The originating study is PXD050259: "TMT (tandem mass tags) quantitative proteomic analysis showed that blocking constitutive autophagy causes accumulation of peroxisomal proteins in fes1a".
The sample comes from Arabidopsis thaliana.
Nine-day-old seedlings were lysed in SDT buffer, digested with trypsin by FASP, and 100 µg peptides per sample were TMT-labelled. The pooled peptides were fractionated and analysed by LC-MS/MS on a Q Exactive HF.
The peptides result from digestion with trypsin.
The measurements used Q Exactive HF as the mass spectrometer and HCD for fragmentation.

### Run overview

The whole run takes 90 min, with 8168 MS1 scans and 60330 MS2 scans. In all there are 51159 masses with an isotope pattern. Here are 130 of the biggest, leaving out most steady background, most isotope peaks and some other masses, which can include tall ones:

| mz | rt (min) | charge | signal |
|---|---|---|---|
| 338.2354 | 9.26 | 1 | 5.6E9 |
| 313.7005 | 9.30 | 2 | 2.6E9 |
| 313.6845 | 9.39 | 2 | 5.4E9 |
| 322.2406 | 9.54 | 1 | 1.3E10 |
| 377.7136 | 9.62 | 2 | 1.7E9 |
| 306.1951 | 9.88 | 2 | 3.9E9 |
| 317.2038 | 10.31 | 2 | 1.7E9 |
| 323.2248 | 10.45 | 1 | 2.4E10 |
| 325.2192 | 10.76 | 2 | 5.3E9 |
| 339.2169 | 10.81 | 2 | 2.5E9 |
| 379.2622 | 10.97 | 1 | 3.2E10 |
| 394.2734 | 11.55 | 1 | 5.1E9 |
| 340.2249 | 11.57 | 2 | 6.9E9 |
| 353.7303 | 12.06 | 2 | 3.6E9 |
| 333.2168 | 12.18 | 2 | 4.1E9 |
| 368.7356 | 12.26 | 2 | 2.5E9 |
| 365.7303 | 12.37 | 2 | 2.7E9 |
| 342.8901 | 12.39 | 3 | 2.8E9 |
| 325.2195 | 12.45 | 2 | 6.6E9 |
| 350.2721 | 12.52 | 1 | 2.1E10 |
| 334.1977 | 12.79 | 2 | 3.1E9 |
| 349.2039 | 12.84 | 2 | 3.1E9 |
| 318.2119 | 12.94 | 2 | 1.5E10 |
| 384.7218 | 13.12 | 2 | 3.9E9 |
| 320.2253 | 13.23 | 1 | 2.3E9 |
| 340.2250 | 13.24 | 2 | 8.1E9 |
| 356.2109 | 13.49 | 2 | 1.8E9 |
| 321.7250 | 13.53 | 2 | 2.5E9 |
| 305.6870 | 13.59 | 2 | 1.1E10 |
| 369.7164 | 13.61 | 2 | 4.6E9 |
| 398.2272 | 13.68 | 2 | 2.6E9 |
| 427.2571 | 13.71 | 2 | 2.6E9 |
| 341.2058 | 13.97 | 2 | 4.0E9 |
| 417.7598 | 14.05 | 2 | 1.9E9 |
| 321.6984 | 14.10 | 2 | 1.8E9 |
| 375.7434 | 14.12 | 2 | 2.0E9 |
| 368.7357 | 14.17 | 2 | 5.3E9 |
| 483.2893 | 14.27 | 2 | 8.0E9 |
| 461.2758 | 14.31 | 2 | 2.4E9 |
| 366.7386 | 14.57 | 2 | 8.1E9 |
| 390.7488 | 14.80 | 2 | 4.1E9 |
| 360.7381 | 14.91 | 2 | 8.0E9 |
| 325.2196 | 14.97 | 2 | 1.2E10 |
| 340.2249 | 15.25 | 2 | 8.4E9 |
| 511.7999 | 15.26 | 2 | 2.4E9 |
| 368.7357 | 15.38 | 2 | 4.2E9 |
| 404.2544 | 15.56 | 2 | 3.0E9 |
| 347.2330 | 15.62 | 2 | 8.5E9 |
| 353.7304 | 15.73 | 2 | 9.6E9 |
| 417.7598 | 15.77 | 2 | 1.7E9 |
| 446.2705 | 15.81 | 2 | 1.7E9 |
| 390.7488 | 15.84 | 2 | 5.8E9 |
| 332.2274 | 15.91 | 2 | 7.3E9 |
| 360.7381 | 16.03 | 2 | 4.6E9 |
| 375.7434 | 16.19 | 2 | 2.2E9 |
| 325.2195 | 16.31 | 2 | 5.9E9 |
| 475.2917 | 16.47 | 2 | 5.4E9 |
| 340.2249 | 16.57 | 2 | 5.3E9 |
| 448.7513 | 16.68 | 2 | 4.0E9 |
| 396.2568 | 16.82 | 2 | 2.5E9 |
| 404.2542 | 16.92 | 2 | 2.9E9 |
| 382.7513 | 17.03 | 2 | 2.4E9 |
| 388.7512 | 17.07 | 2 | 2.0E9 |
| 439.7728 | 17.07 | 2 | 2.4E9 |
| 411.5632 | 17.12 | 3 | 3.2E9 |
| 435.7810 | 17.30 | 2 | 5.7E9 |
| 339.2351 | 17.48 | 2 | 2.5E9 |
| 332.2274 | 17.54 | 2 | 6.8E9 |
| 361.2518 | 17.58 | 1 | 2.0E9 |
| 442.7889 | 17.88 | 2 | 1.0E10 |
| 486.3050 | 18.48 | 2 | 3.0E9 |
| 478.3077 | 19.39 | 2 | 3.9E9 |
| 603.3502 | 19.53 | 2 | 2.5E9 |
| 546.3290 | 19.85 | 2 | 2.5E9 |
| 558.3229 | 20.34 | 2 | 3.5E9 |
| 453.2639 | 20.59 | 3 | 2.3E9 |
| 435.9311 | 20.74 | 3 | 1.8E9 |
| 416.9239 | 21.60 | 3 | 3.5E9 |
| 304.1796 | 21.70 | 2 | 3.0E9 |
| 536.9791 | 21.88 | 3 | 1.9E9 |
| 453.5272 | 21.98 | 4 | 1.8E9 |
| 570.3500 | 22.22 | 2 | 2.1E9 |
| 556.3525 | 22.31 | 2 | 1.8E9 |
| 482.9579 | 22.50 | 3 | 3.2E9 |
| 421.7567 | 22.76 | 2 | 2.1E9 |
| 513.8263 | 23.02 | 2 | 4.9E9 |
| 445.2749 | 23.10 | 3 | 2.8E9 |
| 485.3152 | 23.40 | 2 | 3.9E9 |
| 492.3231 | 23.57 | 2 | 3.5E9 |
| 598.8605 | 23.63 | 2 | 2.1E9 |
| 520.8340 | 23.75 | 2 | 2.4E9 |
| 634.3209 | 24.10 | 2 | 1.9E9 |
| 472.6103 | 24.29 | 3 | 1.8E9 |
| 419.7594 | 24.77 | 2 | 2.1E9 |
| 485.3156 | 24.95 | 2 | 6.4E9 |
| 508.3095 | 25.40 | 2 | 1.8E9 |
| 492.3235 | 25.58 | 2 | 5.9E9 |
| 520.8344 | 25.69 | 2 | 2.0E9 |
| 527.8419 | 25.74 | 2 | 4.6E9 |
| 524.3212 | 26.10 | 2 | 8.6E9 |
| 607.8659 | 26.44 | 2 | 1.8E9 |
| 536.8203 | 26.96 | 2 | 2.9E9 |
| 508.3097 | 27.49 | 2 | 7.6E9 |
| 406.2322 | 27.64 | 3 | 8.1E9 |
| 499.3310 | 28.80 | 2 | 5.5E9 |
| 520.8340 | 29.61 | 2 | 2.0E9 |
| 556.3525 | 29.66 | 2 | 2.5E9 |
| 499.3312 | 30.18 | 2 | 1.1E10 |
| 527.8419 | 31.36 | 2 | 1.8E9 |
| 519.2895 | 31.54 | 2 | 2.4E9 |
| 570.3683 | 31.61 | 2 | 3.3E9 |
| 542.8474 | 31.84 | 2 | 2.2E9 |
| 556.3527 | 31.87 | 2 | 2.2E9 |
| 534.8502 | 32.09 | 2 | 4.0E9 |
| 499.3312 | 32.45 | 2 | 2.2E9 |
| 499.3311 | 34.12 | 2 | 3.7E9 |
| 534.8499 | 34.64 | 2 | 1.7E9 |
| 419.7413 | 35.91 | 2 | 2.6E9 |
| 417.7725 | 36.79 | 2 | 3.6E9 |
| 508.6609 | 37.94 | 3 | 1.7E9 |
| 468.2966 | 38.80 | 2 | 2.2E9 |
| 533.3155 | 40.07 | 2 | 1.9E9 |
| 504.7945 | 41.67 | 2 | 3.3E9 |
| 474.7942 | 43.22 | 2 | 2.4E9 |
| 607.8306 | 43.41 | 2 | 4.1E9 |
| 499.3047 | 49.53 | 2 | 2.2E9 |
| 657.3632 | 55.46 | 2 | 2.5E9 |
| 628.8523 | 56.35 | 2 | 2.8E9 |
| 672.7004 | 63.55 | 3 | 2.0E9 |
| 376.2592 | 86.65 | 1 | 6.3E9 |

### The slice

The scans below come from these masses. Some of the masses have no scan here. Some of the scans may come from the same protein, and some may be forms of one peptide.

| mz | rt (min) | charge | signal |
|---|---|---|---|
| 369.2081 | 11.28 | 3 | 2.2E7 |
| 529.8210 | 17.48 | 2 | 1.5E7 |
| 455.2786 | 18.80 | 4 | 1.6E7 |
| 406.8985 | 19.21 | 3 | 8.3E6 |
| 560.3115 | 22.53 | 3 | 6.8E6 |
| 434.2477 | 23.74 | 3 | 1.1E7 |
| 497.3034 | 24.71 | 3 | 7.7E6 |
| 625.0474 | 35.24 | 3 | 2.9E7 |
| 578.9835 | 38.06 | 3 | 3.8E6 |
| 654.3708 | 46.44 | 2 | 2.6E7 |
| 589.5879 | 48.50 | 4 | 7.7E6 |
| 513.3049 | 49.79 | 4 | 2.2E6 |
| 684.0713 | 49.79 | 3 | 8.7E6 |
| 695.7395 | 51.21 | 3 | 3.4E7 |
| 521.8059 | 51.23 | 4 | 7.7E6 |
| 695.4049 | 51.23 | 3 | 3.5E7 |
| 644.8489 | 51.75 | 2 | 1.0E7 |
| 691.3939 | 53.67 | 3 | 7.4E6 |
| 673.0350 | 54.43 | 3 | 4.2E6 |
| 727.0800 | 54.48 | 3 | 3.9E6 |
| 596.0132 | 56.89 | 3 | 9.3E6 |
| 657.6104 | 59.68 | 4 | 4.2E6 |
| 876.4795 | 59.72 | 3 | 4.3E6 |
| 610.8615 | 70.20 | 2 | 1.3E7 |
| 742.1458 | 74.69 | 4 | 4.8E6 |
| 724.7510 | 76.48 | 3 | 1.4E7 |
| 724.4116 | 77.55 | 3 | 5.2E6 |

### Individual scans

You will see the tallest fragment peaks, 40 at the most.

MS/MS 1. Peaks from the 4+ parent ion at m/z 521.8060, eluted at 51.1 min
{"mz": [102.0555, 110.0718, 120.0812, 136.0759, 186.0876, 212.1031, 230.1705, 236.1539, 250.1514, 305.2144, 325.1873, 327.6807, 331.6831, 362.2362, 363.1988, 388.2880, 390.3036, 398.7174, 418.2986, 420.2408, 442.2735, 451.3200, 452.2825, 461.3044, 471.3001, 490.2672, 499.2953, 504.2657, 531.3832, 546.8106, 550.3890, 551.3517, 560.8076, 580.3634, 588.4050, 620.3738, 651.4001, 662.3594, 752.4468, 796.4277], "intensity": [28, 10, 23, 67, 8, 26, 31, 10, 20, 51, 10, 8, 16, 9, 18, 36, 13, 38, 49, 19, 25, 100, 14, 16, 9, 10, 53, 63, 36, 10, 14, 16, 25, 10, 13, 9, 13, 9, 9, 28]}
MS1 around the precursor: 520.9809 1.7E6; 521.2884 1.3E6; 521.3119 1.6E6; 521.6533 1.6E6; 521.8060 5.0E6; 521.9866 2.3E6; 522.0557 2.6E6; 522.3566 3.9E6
Fragment ions: y1 451.32; b7²⁺ 504.27; whole tag 305.21; b5²⁺ 398.72; imm(E) 102.06; b5 796.43; b1 442.27; b8²⁺ 560.81; b4²⁺ 363.20; y3 651.40; imm(H) 110.07; internal-PNL 325.19; y4 752.45; b3²⁺ 327.68
Call: [TMTpro]-HPDAAPNLIVTEAK[TMTpro] - 98%
Source protein: Protoporphyrinogen oxidase 1, chloroplastic (PPOX1, P55826)

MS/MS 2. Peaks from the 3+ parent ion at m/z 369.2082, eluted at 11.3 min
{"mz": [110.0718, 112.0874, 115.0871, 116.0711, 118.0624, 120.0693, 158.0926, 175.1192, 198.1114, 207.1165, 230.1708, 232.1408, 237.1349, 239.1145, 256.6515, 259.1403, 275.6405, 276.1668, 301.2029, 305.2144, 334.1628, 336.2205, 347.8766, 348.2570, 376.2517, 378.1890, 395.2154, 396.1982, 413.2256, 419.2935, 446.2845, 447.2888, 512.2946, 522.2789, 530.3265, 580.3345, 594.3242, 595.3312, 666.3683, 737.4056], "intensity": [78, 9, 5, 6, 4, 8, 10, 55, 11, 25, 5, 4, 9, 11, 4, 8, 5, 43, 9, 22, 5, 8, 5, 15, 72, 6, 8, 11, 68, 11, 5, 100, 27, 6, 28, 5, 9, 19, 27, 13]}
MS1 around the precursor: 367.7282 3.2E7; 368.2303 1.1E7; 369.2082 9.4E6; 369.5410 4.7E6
Fragment ions: b2 447.29; imm(H) 110.07; b1 376.25; y3 413.23; y1 175.12; y2 276.17; b3-CH4SO 530.33; y6-CH4SO 666.37; y4 512.29; y3²⁺ 207.12; whole tag 305.21; y5-CH4SO 595.33; a1 348.26; y3-NH3 396.20; y3-H2O²⁺ 198.11; a2 419.29; internal-HT 239.11; y1-NH3 158.09; imm(R-NH3) 112.09; internal-VH 237.13; b3 594.32; y2-NH3 259.14; y3-H2O 395.22; parent-CH4SO³⁺ 347.88; y4²⁺ 256.65
Call: [TMTpro]-AAM[Oxidation]VHTR - 99%
Source protein: tRNAse Z TRZ4, mitochondrial (TRZ4, F4J1H7) (or a close relative)

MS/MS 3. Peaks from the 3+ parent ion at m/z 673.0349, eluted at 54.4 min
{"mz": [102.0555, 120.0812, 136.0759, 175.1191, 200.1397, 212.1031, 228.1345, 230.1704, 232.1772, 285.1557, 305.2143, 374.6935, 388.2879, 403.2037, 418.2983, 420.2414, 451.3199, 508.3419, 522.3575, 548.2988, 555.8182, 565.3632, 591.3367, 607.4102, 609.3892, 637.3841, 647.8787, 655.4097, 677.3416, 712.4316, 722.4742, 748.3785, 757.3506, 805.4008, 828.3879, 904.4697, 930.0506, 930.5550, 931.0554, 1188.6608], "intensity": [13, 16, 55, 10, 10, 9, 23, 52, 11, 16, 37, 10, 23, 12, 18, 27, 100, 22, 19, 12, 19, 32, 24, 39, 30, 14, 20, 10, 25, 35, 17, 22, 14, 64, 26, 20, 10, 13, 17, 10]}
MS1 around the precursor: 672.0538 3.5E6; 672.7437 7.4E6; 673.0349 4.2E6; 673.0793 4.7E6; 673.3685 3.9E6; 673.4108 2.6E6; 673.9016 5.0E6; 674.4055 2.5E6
Fragment ions: y1 451.32; b5 805.40; whole tag 305.21; y3 712.43; y2 565.36; b1 420.24; b3 677.34; internal-AGV 228.13; b4 748.38; b6 904.47; imm(F) 120.08; imm(E) 102.06; b2 548.30
Call: [TMTpro]-DQEAGVTSNVFNK[TMTpro] - 99%
Source protein: Protein NRT1/ PTR FAMILY 6.3 (NPF6.3, Q05085)

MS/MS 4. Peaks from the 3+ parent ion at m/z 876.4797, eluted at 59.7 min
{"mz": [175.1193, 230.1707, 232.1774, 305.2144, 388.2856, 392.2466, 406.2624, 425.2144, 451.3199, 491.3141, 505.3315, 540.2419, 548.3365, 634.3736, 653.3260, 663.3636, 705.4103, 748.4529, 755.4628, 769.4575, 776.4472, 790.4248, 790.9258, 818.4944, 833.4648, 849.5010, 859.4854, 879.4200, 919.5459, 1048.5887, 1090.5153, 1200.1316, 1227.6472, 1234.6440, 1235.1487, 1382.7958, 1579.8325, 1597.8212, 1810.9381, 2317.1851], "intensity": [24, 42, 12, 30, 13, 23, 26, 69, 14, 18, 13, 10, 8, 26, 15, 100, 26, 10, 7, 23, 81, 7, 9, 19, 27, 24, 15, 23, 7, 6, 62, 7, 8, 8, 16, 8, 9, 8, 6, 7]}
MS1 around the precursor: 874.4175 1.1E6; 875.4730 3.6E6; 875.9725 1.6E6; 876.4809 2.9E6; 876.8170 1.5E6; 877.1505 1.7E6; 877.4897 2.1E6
Fragment ions: y3 425.21; y9 1090.52; whole tag 305.21; b3 634.37; b1 406.26; b4 705.41; y1 175.12; y7 879.42; b9²⁺ 769.46; b5 818.49; y5 653.33; b2 505.33; y4 540.24; y11²⁺ 13C 790.93; y11 1579.83; b6 919.55; y11²⁺ 790.42; b7 1048.59
Call: [TMTpro]-TVEALTEGK[TMTpro]PNPEIDSYR - 99%
Source protein: SEC1 family transport protein SLY1 (SLY1, Q9SL48)

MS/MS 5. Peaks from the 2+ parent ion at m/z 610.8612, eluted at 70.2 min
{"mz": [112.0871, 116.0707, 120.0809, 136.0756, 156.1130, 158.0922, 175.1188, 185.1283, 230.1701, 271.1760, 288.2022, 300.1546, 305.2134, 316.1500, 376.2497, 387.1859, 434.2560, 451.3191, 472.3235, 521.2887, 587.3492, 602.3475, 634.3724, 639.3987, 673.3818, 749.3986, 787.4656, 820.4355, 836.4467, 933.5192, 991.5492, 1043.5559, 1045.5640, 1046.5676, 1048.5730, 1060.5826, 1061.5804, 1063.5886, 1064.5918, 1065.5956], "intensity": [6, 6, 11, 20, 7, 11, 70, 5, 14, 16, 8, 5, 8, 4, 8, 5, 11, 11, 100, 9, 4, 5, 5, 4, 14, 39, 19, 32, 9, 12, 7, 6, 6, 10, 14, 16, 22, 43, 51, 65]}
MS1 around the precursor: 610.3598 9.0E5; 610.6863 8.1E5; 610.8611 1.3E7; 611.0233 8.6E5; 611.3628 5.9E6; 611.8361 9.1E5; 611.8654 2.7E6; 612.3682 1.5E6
Fragment ions: y4 472.32; y1 175.12; b4 749.40; b5 820.44; y7 787.47; y2-NH3 271.18; b6 933.52; b1 434.26; y1-NH3 158.09; b2 521.29; y2 288.20; whole tag 305.21; imm(R-NH3) 112.09; internal-LDA 300.15; b3 634.37; internal-SLDA 387.19; parent-NH3²⁺ 602.35; internal-AL 185.13; internal-SLD 316.15; y5 587.35
Call: [TMTpro]-ESLDALLR - 99%
Source protein: Protein STABILIZED1 (STA1, Q9ZT71)

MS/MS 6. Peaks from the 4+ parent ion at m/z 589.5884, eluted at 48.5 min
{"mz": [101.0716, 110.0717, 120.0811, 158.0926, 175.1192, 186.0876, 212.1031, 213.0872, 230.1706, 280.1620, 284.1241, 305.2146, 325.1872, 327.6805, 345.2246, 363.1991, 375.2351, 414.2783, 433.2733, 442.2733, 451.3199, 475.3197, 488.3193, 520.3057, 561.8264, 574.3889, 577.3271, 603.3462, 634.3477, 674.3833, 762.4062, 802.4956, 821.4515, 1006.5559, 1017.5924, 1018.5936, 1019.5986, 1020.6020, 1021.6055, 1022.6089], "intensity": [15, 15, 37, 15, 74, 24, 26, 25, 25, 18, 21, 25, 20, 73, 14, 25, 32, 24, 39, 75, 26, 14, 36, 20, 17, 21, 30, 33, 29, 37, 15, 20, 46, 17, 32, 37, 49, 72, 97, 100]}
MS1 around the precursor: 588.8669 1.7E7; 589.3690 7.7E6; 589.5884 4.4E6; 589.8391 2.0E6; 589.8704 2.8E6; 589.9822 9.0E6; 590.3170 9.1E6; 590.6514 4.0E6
Relative to scan 1, the neutral mass is about 271.13 Da heavier. The peaks in common include scan 1's b1, b3²⁺ and b4²⁺.
Fragment ions: b1 442.27; y1 175.12; b3²⁺ 327.68; whole tag 305.21; b4²⁺ 363.20; a1 414.28; internal-PDA 284.12; internal-PNL 325.19; y6-NH3 1006.56; y7²⁺ 561.83; y1-NH3 158.09; imm(H) 110.07
Call: [TMTpro]-HPDAAPNLIVTEAK[TMTpro]DR - 90%
Source protein: Protoporphyrinogen oxidase 1, chloroplastic (PPOX1, P55826)
Probable second peptide in the scan: [TMTpro]-QSGGQGQFADITVR/3 at m/z 589.98, with y3 375.24; y4 488.32; b2 520.31; b3 577.33; y5 603.35; b4 634.35; y6 674.38; b5 762.41; y7 821.45

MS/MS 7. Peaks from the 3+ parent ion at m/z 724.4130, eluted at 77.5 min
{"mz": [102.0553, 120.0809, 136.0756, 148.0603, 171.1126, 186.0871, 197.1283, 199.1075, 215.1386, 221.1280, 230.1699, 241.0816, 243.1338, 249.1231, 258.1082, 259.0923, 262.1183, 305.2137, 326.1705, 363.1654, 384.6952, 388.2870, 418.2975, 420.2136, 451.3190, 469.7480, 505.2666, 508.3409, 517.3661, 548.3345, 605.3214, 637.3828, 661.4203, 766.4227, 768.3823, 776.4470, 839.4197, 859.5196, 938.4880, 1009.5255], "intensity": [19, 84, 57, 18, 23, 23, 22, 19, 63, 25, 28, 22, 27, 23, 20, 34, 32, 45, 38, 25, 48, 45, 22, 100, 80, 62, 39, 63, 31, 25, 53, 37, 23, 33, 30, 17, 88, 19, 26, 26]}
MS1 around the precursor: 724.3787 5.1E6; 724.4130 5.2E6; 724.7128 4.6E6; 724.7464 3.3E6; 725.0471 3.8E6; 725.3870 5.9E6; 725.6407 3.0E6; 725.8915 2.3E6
Fragment ions: b5 839.42; y1 451.32; y2 508.34; imm(Y) 136.08; b3 605.32; whole tag 305.21; y3 637.38; y4 766.42; b4 768.38; b7 1009.53; b6 938.49; internal-QYA 363.17; imm(E) 102.06
Call: [TMTpro]-GDQYAVALGLLEEGK[TMTpro] - 99%
Source protein: 3'(2'),5'-bisphosphate nucleotidase 1 (SAL1, Q42546)

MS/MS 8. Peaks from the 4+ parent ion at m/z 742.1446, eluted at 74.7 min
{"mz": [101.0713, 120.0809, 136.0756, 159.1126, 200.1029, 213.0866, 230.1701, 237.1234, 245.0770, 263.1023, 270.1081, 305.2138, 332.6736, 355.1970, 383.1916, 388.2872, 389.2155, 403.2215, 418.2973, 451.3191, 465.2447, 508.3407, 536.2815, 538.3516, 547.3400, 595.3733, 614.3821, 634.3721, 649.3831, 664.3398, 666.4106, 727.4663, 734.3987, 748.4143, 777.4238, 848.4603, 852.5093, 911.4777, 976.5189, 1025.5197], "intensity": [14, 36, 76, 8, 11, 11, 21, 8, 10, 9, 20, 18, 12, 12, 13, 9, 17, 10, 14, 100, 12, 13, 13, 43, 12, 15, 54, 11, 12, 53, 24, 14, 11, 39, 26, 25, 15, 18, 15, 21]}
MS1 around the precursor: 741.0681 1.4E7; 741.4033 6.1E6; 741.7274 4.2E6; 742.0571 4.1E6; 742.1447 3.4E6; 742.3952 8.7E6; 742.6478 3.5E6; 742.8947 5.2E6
Fragment ions: y1 451.32; imm(Y) 136.08; y2 538.35; b5 748.41; y3 666.41; b7 1025.52; internal-PDG 270.11; b6 911.48; whole tag 305.21; y5 852.51; imm(Q) 101.07; b1 418.30; internal-PDGL 383.19; b2 547.34; y3-NH3 649.38; b3 634.37; internal-PD 213.09
Call: [TMTpro]-LESGGYNLTYETPDGLVSVQSK[TMTpro] - 90%
Source protein: Protoporphyrinogen oxidase 1, chloroplastic (PPOX1, P55826)
Probable second peptide in the scan: [TMTpro]-C[Carbamidomethyl]AQLAQFDEELYK[TMTpro]/3 at m/z 741.72, with b2 536.28; y2 614.38; b3 664.34; y3 727.47; b4 777.42; b5 848.46; b6 976.52

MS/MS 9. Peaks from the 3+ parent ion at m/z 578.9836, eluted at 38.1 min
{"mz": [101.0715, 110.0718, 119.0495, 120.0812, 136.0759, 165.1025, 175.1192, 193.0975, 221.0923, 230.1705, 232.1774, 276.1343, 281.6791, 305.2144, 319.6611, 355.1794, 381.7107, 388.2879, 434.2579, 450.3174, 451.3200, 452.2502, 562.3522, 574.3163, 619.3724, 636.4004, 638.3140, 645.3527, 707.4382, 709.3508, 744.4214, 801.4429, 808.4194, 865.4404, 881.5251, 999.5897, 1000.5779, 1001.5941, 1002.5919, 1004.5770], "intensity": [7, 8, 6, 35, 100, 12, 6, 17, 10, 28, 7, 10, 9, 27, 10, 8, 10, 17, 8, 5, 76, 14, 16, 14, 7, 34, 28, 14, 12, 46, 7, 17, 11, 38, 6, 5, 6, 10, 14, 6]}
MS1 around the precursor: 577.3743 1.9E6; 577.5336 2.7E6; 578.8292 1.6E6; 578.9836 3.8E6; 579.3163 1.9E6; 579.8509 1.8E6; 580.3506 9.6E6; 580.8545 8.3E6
Fragment ions: imm(Y) 136.08; y1 451.32; b4 709.35; b6 865.44; y3 636.40; b3 638.31; whole tag 305.21; b6-CH4SO 801.44; internal-GY-CO 193.10; y2-NH3 562.35; b3-CH4SO 574.32; b4-CH4SO 645.35; b1 452.25; y4 707.44; b5 808.42; internal-GY 221.09; y2-NH3²⁺ 281.68; imm(Q) 101.07; y3-NH3 619.37; b5-CH4SO 744.42
Call: [TMTpro]-M[Oxidation]ADAVGYAGQK[TMTpro] - 99%
Source protein: Oleosin 21.2 kDa (At5g40420, Q39165)

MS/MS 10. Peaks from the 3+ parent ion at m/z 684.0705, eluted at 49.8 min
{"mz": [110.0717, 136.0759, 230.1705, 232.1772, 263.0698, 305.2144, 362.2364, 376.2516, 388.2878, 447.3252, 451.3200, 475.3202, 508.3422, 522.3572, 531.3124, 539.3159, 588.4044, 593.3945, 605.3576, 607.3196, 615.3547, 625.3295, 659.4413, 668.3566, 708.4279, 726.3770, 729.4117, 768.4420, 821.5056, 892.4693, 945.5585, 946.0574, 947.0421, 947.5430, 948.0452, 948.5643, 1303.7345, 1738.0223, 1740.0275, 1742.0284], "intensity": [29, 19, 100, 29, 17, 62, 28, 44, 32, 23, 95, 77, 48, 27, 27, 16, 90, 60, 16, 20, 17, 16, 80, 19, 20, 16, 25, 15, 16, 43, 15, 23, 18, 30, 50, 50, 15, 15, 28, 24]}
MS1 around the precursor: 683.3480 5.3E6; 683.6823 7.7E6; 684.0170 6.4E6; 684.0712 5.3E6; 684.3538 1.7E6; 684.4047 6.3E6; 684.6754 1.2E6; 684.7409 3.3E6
Fragment ions: y1 451.32; whole tag 305.21; y3 593.39; b1 376.25; y2 522.36; b7²⁺ 729.41; y4 708.43; imm(Y) 136.08; b3 668.36; b5²⁺ 615.35; y5 821.51; b2 539.32
Call: [TMTpro]-AYEK[TMTpro]ELDAAK[TMTpro] - 99%
Source protein: 3'(2'),5'-bisphosphate nucleotidase 1 (SAL1, Q42546)

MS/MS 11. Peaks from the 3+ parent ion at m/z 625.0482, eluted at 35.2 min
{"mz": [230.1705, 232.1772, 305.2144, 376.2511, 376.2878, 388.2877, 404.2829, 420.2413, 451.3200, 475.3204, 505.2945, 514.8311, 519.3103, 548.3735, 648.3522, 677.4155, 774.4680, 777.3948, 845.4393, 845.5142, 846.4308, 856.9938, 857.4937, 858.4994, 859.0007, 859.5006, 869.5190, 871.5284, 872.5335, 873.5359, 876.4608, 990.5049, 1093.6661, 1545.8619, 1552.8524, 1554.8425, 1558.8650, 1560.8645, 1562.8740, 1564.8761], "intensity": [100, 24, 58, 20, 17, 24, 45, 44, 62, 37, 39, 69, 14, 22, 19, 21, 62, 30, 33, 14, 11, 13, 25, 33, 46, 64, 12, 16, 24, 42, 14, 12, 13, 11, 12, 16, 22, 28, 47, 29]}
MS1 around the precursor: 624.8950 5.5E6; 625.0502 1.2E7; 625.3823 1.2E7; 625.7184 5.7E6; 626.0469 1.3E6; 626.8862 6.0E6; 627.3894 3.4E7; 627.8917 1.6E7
Fragment ions: y1 451.32; whole tag 305.21; b1 420.24; b4 777.39; b3 648.35; b2 519.31; b5 876.46; b6 990.50
Call: [TMTpro]-DVEEVNK[TMTpro]K[TMTpro] - 99%
Source protein: SEC1 family transport protein SLY1 (SLY1, Q9SL48)

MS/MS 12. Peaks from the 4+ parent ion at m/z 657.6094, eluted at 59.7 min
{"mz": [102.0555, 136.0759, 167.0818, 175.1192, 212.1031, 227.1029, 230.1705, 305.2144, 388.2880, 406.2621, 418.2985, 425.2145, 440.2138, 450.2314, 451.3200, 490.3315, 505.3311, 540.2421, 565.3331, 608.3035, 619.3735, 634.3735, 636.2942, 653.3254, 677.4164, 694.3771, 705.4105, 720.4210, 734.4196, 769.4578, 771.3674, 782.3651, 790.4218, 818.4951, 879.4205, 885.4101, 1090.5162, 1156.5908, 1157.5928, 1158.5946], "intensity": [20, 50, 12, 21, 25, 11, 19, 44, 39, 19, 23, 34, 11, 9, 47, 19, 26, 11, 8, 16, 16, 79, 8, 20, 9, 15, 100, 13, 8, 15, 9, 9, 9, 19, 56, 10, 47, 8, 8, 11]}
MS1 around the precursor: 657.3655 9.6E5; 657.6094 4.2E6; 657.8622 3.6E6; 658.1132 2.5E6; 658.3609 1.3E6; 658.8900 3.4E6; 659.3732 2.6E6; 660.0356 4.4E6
The same neutral mass as scan 4, at another charge and at about the same time. The peaks in common include that scan's b9²⁺, y1, y3, y4, y5, y7, y9 and y11²⁺.
Fragment ions: b4 705.41; b3 634.37; y7 879.42; imm(Y) 136.08; y9 1090.52; whole tag 305.21; y3 425.21; b2 505.33; internal-PN 212.10; y1 175.12; y5 653.33; imm(E) 102.06; b1 406.26; internal-GK[TMTpro] 490.33; b5 818.50; internal-EGK[TMTpro] 619.37; b9²⁺ 769.46; internal-TEGK[TMTpro] 720.42; internal-PE 227.10; y4 540.24; y7²⁺ 440.21; a4 677.42; y11²⁺ 790.42; y6 782.37; y5-NH3 636.29
Call: [TMTpro]-TVEALTEGK[TMTpro]PNPEIDSYR - 99%
Source protein: SEC1 family transport protein SLY1 (SLY1, Q9SL48)
Probable second peptide in the scan: [TMTpro]-DMGYNVSMMADSTSR/3 at m/z 656.97, with y4 450.23; b3 608.30; b4 771.37; b5 885.41

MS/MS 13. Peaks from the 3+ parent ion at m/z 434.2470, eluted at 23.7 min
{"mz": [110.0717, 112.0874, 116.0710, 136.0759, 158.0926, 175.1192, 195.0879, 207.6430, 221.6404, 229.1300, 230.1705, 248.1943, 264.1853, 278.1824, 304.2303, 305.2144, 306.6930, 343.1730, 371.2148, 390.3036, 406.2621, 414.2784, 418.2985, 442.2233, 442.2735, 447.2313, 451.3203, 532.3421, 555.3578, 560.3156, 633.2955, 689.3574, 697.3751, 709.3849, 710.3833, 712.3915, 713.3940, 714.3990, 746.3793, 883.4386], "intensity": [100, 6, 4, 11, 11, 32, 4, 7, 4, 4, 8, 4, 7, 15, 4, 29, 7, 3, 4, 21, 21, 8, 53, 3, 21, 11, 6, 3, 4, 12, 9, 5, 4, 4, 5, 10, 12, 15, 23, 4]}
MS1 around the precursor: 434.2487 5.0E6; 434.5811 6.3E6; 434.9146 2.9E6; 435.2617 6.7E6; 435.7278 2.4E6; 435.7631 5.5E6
Fragment ions: imm(H) 110.07; b1 418.30; y1 175.12; whole tag 305.21; y7 746.38; a1 390.30; b2²⁺ 278.18; y5 560.32; y4 447.23; y1-NH3 158.09; b3²⁺ 306.69; imm(R-NH3) 112.09; y6 689.36; y2-NH3 229.13; b4²⁺ 371.21; b2 555.36; internal-HG 195.09; y8 883.44; y8²⁺ 442.22; y3-NH3 343.17
Call: [TMTpro]-LHGELSNAR - 99%
Source protein: F16A14.4 (Q9LMH4)

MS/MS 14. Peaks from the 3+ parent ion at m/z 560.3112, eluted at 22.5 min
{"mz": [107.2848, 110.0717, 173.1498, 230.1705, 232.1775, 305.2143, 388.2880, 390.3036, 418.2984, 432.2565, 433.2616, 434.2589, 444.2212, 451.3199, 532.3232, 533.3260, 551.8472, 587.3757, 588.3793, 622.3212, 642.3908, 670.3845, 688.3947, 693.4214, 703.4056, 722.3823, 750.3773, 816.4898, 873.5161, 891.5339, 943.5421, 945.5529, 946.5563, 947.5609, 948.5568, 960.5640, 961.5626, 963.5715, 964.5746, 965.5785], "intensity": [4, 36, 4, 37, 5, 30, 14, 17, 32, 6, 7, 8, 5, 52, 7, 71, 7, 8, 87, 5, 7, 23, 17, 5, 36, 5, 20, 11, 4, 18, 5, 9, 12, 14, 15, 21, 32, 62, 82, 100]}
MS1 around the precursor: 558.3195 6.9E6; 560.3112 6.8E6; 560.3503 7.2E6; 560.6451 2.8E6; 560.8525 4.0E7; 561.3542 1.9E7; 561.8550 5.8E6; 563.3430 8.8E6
Fragment ions: y1 451.32; imm(H) 110.07; whole tag 305.21; b4 750.38; b1 434.26; y3 693.42; b5²⁺ 444.22; a4 722.38; b3 622.32
Call: [TMTpro]-EMGQHVQNK[TMTpro] - 90%
Source protein: Oleosin 21.2 kDa (At5g40420, Q39165)

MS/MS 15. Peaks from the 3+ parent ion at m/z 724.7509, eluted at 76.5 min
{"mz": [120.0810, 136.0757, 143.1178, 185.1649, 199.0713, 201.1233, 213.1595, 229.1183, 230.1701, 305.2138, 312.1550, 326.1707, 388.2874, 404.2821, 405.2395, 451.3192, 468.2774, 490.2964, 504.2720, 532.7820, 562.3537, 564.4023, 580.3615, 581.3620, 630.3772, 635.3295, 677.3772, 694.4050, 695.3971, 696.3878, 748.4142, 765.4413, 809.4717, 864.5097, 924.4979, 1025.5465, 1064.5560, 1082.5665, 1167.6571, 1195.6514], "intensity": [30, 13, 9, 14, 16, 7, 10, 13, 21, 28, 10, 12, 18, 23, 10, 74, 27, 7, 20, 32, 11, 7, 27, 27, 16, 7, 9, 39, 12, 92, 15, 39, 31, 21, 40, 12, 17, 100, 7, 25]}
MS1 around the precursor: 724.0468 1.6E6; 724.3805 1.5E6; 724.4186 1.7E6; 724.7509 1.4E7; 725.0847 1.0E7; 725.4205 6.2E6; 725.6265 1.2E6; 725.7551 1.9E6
Fragment ions: b7 1082.57; b3 696.39; y1 451.32; b5 924.50; y4 765.44; y3 694.41; b4 809.47; whole tag 305.21; b1 468.28; b2 581.36; y2 580.36; b8 1195.65; y5 864.51; b7-H2O 1064.56; y4-NH3 748.41; internal-IV-CO 185.16; imm(Y) 136.08; internal-LD 229.12; b6 1025.55; y2-H2O 562.35; internal-IV 213.16; y3-NH3 677.38; a8 1167.66; internal-LD-CO 201.12
Call: [TMTpro]-YLDLDTGIIVANEK[TMTpro] - 99%
Source protein: 3'(2'),5'-bisphosphate nucleotidase 1 (SAL1, Q42546)

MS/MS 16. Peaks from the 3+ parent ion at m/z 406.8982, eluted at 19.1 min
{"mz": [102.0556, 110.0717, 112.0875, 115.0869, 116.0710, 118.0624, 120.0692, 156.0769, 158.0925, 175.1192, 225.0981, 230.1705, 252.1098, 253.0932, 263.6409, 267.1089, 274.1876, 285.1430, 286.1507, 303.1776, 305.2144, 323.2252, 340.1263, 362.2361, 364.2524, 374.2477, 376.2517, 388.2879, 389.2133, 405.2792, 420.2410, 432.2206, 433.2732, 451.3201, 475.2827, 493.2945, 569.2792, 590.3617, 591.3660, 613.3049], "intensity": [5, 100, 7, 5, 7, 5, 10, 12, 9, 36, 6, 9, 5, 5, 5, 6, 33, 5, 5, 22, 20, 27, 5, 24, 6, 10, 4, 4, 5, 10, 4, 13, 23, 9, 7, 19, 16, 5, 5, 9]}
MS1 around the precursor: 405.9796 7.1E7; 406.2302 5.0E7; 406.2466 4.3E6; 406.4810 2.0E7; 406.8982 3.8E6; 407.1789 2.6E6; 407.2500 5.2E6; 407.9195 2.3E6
Fragment ions: imm(H) 110.07; y1 175.12; y2 274.19; whole tag 305.21; b2 493.29; y1-NH3 158.09; y5 613.30; imm(R-NH3) 112.09; b2-H2O 475.28; internal-SH 225.10; y3 389.21; internal-HD 253.09; y4²⁺ 263.64; internal-SHD 340.13
Call: [TMTpro]-TSISHDVR - 99%
Source protein: Nitrate reductase [NADH] 1 (NIA1, P11832) (or a close relative)

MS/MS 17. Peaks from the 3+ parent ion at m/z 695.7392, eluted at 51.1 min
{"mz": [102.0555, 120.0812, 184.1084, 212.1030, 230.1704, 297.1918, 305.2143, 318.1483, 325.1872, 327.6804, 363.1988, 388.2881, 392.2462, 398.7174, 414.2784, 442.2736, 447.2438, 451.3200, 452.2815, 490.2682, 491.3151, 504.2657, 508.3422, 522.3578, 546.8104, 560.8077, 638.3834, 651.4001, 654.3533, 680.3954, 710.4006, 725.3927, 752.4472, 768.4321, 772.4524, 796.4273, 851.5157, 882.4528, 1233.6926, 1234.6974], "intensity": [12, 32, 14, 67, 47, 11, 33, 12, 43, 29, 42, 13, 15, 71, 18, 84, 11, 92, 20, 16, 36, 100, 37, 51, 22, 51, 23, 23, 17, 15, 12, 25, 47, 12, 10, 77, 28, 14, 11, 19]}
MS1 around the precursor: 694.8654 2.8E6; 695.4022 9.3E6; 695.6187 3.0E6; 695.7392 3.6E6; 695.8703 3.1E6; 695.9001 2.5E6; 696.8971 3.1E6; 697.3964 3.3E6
Fragment ions: b7²⁺ 504.27; y1 451.32; b1 442.27; b5 796.43; b5²⁺ 398.72; internal-PN 212.10; y2 522.36; b8²⁺ 560.81; y4 752.45; internal-PNL 325.19; b4²⁺ 363.20; whole tag 305.21; b3²⁺ 327.68; y5 851.52; b4 725.39; internal-PNLIVT 638.38; y3 651.40; b9 13C 1234.70; a1 414.28; b3 654.35; internal-PN-CO 184.11; a5 768.43; imm(E) 102.06; b6²⁺ 447.24; b9 1233.69
Call: [TMTpro]-HPDAAPNLIVTEAK[TMTpro] picked at isotope +1 - 99%
Source protein: Protoporphyrinogen oxidase 1, chloroplastic (PPOX1, P55826)

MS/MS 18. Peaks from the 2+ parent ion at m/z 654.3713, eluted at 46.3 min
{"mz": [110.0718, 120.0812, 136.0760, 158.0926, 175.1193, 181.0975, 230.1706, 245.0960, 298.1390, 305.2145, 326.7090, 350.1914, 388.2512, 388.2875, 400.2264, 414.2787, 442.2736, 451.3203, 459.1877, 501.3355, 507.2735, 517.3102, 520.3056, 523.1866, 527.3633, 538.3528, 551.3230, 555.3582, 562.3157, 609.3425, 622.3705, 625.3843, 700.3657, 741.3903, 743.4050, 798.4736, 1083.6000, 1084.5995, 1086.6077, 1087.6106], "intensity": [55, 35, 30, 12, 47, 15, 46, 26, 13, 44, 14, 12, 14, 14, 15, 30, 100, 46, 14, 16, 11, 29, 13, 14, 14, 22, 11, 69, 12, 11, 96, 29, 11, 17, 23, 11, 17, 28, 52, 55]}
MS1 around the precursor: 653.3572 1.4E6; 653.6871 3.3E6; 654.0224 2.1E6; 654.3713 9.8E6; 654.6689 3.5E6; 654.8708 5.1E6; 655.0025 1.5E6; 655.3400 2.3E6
Fragment ions: parent-CH4SO²⁺ 622.37; y1 175.12; whole tag 305.21; y5 517.31; y7 743.41; b2-CH4SO 501.34; y1-NH3 158.09; b5-CH4SO 798.47
Call: [TMTpro]-M[Oxidation]LPEAISAR - 90%
Source protein: Protoporphyrinogen oxidase 1, chloroplastic (PPOX1, P55826)

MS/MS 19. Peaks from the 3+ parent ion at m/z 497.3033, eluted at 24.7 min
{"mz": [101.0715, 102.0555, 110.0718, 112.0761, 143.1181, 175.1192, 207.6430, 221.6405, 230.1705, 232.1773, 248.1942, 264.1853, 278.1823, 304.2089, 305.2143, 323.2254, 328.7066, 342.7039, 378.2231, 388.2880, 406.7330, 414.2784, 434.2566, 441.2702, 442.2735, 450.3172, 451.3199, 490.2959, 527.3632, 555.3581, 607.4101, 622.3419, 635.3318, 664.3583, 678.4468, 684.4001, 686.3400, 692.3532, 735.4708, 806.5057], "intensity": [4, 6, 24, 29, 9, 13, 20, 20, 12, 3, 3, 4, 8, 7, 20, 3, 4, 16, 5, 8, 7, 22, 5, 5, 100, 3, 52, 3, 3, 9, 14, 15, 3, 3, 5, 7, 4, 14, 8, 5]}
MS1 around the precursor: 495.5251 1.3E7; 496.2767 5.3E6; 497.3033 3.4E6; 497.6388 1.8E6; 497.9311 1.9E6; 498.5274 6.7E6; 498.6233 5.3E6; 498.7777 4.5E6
Fragment ions: b1 442.27; y1 451.32; imm(H) 110.07; a1 414.28; whole tag 305.21; b1²⁺ 221.64; b3²⁺ 342.70; b2 555.36; b2²⁺ 278.18; b3 684.40; b4²⁺ 406.73; imm(E) 102.06; imm(Q) 101.07; a2 527.36
Call: [TMTpro]-HLEQARK[TMTpro] - 90%
Source protein: Protein STABILIZED1 (STA1, Q9ZT71)

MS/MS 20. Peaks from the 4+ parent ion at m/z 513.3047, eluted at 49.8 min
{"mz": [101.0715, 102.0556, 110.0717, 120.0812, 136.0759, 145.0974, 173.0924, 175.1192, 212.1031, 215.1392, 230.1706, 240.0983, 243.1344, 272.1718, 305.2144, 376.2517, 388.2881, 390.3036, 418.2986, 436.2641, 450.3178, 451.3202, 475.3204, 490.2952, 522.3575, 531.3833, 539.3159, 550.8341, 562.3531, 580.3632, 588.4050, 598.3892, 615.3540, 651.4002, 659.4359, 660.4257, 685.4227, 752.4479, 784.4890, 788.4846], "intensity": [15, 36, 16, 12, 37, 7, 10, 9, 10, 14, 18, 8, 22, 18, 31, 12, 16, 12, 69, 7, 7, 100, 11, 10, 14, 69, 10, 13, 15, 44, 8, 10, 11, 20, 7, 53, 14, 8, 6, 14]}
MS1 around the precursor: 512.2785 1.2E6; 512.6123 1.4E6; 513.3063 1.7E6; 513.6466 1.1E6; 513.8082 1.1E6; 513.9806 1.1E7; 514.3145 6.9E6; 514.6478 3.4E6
Same neutral mass as scan 10, at another charge and at about the same time. The peaks in common include scan 10's b1, b2, b5²⁺, y1 and y2.
Fragment ions: y1 451.32; imm(Y) 136.08; imm(E) 102.06; whole tag 305.21; y2 522.36; b4²⁺ 550.83; b1 376.25; b5²⁺ 615.35; b2 539.32
Call: [TMTpro]-AYEK[TMTpro]ELDAAK[TMTpro] - 95%
Source protein: 3'(2'),5'-bisphosphate nucleotidase 1 (SAL1, Q42546)

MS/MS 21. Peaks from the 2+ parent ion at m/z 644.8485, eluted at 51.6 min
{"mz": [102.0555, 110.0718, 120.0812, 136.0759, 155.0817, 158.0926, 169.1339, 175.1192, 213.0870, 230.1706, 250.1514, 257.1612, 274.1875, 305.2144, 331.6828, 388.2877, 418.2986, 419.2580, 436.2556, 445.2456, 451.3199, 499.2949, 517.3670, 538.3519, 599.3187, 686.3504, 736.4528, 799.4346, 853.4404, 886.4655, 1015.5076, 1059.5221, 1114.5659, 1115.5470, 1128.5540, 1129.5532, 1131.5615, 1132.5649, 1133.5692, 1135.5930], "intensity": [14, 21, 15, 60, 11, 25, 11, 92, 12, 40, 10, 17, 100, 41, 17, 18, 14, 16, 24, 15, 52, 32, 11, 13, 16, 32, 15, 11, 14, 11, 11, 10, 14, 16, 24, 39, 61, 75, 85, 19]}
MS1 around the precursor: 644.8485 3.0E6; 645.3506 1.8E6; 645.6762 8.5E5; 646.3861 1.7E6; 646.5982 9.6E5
Fragment ions: y2 274.19; y1 175.12; imm(Y) 136.08; whole tag 305.21; b3 686.35; y1-NH3 158.09; b1 436.26; y2-NH3 257.16; b2 599.32; imm(E) 102.06; y7 853.44; b4 799.43; b6 1015.51; b5 886.47
Call: [TMTpro]-MYSISEVR - 99%
Source protein: Nitrate reductase [NADH] 1 (NIA1, P11832)

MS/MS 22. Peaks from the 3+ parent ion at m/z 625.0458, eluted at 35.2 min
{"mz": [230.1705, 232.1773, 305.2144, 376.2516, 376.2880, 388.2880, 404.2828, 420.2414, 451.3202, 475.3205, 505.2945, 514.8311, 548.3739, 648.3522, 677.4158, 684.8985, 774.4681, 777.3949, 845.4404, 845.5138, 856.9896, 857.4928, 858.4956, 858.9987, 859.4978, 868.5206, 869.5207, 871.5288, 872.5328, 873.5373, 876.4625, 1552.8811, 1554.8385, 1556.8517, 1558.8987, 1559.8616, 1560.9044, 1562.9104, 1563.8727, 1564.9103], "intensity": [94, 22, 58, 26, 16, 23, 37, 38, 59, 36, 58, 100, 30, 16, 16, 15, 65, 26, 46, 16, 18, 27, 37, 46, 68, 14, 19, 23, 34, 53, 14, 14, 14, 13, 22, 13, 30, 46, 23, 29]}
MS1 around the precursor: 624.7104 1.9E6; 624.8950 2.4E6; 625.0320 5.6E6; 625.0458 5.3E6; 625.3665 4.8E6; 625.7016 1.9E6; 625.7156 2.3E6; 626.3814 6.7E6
The same precursor as scan 11 and at about the same time. Recurring here: that scan's b1, b3, b4, b5 and y1.
Fragment ions: y1 451.32; whole tag 305.21; b1 420.24; b4 777.39; b3 648.35; b5 876.46
Call: [TMTpro]-DVEEVNK[TMTpro]K[TMTpro] - 90%
Source protein: SEC1 family transport protein SLY1 (SLY1, Q9SL48)

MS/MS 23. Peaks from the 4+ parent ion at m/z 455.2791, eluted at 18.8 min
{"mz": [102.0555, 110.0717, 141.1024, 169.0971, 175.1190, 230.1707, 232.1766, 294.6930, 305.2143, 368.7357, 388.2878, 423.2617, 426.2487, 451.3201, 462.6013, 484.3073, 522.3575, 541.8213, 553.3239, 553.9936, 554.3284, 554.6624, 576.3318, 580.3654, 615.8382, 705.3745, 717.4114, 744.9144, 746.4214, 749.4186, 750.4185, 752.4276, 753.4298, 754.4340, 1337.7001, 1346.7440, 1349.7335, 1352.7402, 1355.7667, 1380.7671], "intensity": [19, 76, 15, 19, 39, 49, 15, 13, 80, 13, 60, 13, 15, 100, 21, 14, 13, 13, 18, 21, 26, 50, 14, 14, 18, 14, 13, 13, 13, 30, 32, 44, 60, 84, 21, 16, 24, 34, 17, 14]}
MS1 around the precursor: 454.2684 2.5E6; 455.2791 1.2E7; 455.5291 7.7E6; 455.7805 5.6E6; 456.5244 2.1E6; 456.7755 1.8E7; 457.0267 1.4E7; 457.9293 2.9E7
Fragment ions: y1 451.32; whole tag 305.21; imm(E) 102.06; y4²⁺ 426.25; y2 580.37; b3²⁺ 484.31; y3²⁺ 368.74; b4²⁺ 541.82
Call: [TMTpro]-TK[TMTpro]EDREK[TMTpro] - 80%
Source protein: UDP-N-acetylglucosamine diphosphorylase 2 (GLCNAC1PUT2, O64765), if the peptide is right

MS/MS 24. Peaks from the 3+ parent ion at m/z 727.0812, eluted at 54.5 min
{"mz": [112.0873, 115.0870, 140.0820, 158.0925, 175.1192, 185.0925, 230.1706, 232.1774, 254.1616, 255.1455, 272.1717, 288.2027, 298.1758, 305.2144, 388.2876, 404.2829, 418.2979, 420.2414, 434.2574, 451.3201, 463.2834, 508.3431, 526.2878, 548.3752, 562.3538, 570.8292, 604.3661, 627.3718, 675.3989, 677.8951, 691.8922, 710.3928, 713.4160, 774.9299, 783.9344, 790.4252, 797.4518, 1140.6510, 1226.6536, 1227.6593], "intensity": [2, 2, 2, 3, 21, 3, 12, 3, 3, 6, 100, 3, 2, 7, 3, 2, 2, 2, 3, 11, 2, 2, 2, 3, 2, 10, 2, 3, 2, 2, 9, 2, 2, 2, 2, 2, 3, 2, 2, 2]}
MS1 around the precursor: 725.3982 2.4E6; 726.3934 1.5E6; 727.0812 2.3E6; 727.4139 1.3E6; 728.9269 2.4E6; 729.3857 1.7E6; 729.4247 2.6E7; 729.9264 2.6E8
Fragment ions: y2 272.17; y1 175.12; b5²⁺ 570.83; b7²⁺ 691.89; whole tag 305.21; y2-NH3 255.15; b6²⁺ 627.37; internal-PS 185.09; y2-H2O 254.16; y7 797.45; y1-NH3 158.09; internal-PSI 298.18; internal-PSILD 526.29; b5 1140.65; b9-H2O²⁺ 774.93; imm(R-NH3) 112.09; b9²⁺ 783.93
Call: [TMTpro]-K[TMTpro]SNSDLEPSILDPR - 90%
Source protein: Nitrate reductase [NADH] 1 (NIA1, P11832)

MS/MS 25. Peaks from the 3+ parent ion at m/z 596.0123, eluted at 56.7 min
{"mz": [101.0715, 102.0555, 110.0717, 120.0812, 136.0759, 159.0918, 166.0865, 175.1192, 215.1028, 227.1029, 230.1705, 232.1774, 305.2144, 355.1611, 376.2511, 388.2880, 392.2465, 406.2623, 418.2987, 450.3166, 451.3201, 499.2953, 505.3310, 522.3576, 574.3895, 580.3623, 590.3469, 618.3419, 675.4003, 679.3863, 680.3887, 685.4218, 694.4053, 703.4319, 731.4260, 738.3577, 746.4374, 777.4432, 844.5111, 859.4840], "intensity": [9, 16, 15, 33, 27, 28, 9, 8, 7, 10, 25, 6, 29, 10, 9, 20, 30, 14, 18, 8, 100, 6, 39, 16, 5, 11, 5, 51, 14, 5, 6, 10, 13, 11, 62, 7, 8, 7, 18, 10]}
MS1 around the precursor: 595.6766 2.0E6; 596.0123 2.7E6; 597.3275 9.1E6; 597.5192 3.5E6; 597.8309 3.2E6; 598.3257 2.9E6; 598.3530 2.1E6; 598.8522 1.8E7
Fragment ions: y1 451.32; b4 731.43; b2 505.33; whole tag 305.21; imm(Y) 136.08; imm(E) 102.06; y2 522.36; b1 406.26; a4 703.43; b5 859.48; internal-PEQ 355.16; y3 685.42; imm(Q) 101.07; a3 574.39
Call: [TMTpro]-TVPEQLEYAK[TMTpro] - 99%
Source protein: Oleosin 21.2 kDa (At5g40420, Q39165)

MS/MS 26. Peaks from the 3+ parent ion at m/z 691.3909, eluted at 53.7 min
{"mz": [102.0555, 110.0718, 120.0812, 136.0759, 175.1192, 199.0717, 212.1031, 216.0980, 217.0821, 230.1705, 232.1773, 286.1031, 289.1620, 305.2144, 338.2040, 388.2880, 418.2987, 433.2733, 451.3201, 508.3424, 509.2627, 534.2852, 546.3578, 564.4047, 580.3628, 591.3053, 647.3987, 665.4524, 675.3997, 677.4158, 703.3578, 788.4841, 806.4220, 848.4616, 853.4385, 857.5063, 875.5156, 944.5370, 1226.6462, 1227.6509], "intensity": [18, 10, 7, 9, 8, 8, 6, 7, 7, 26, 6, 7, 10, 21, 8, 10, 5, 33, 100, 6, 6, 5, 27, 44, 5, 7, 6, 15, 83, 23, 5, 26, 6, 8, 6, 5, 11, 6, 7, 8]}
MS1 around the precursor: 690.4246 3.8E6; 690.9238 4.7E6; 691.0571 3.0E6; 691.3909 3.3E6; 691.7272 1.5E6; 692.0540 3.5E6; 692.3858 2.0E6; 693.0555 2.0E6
Fragment ions: y1 451.32; b3 675.40; y2 564.40; b1 433.27; b2 546.36; b4 788.48; whole tag 305.21; imm(E) 102.06; y3 665.45; b5 875.52; internal-SE-H2O 199.07; internal-NT 216.10; internal-SE 217.08; b6-H2O 944.54; a3 647.40; b5-H2O 857.51
Call: [TMTpro]-QLEISSESNNTLK[TMTpro] picked at isotope +1 - 98%
Source protein: Nitrate reductase [NADH] 1 (NIA1, P11832)

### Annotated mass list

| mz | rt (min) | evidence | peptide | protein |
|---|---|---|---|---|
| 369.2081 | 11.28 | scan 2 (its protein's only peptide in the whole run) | [TMTpro]-AAM[Oxidation]VHTR | TRZ4 (or a close relative) (rests on one peptide) |
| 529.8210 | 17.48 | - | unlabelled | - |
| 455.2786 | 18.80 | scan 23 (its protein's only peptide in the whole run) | [TMTpro]-TK[TMTpro]EDREK[TMTpro] (uncertain) | GLCNAC1PUT2, if the peptide is right (rests on one peptide) |
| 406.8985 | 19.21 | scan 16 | [TMTpro]-TSISHDVR | NIA1 (or a close relative) |
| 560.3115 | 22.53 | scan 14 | [TMTpro]-EMGQHVQNK[TMTpro] | At5g40420 |
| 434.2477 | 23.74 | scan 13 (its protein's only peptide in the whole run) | [TMTpro]-LHGELSNAR | F16A14.4 (Q9LMH4) (rests on one peptide) |
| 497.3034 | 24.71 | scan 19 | [TMTpro]-HLEQARK[TMTpro] | STA1 |
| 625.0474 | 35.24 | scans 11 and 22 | [TMTpro]-DVEEVNK[TMTpro]K[TMTpro] | SLY1 |
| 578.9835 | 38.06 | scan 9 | [TMTpro]-M[Oxidation]ADAVGYAGQK[TMTpro] | At5g40420 |
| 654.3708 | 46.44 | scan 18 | [TMTpro]-M[Oxidation]LPEAISAR | PPOX1 |
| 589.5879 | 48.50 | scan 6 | [TMTpro]-HPDAAPNLIVTEAK[TMTpro]DR | PPOX1 |
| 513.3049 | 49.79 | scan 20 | [TMTpro]-AYEK[TMTpro]ELDAAK[TMTpro] | SAL1 |
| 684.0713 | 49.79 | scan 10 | [TMTpro]-AYEK[TMTpro]ELDAAK[TMTpro] | SAL1 |
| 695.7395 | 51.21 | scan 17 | [TMTpro]-HPDAAPNLIVTEAK[TMTpro] picked at isotope +1 | PPOX1 |
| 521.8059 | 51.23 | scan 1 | [TMTpro]-HPDAAPNLIVTEAK[TMTpro] | PPOX1 |
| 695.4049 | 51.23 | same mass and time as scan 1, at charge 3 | [TMTpro]-HPDAAPNLIVTEAK[TMTpro] | PPOX1 |
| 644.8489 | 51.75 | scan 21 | [TMTpro]-MYSISEVR | NIA1 |
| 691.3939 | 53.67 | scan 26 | [TMTpro]-QLEISSESNNTLK[TMTpro] picked at isotope +1 | NIA1 |
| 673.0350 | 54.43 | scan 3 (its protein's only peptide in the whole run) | [TMTpro]-DQEAGVTSNVFNK[TMTpro] | NPF6.3 (rests on one peptide) |
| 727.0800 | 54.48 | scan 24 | [TMTpro]-K[TMTpro]SNSDLEPSILDPR | NIA1 |
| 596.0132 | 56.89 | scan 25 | [TMTpro]-TVPEQLEYAK[TMTpro] | At5g40420 |
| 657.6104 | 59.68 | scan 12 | [TMTpro]-TVEALTEGK[TMTpro]PNPEIDSYR | SLY1 |
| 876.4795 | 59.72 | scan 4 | [TMTpro]-TVEALTEGK[TMTpro]PNPEIDSYR | SLY1 |
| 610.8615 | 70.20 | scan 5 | [TMTpro]-ESLDALLR | STA1 |
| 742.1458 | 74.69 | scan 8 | [TMTpro]-LESGGYNLTYETPDGLVSVQSK[TMTpro] | PPOX1 |
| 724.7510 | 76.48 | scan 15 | [TMTpro]-YLDLDTGIIVANEK[TMTpro] | SAL1 |
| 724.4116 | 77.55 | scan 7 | [TMTpro]-GDQYAVALGLLEEGK[TMTpro] | SAL1 |

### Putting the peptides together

- Scans 1, 6, 8, 17 and 18: 4 peptides of Protoporphyrinogen oxidase 1, chloroplastic (PPOX1, P55826). These scans cover residues 79-94, 285-293 and 310-331 of its 537 residues.
- Scans 4, 11, 12 and 22: 2 peptides of SEC1 family transport protein SLY1 (SLY1, Q9SL48). These scans cover residues 322-329 and 518-535 of its 627 residues.
- Scans 5 and 19: 2 peptides of Protein STABILIZED1 (STA1, Q9ZT71). These scans cover residues 676-683 and 809-815 of its 1029 residues.
- Scans 7, 10, 15 and 20: 3 peptides of 3'(2'),5'-bisphosphate nucleotidase 1 (SAL1, Q42546). These scans cover residues 2-11, 145-159 and 318-331 of its 353 residues.
- Scans 9, 14 and 25: 3 peptides of Oleosin 21.2 kDa (At5g40420, Q39165). These scans cover residues 137-146, 149-159 and 162-170 of its 199 residues.
- Scans 16, 21, 24 and 26: 4 peptides of Nitrate reductase [NADH] 1 (NIA1, P11832). These scans cover residues 89-102, 521-533, 547-554 and 671-678 of its 917 residues. 1 of the peptides could also come from a close relative.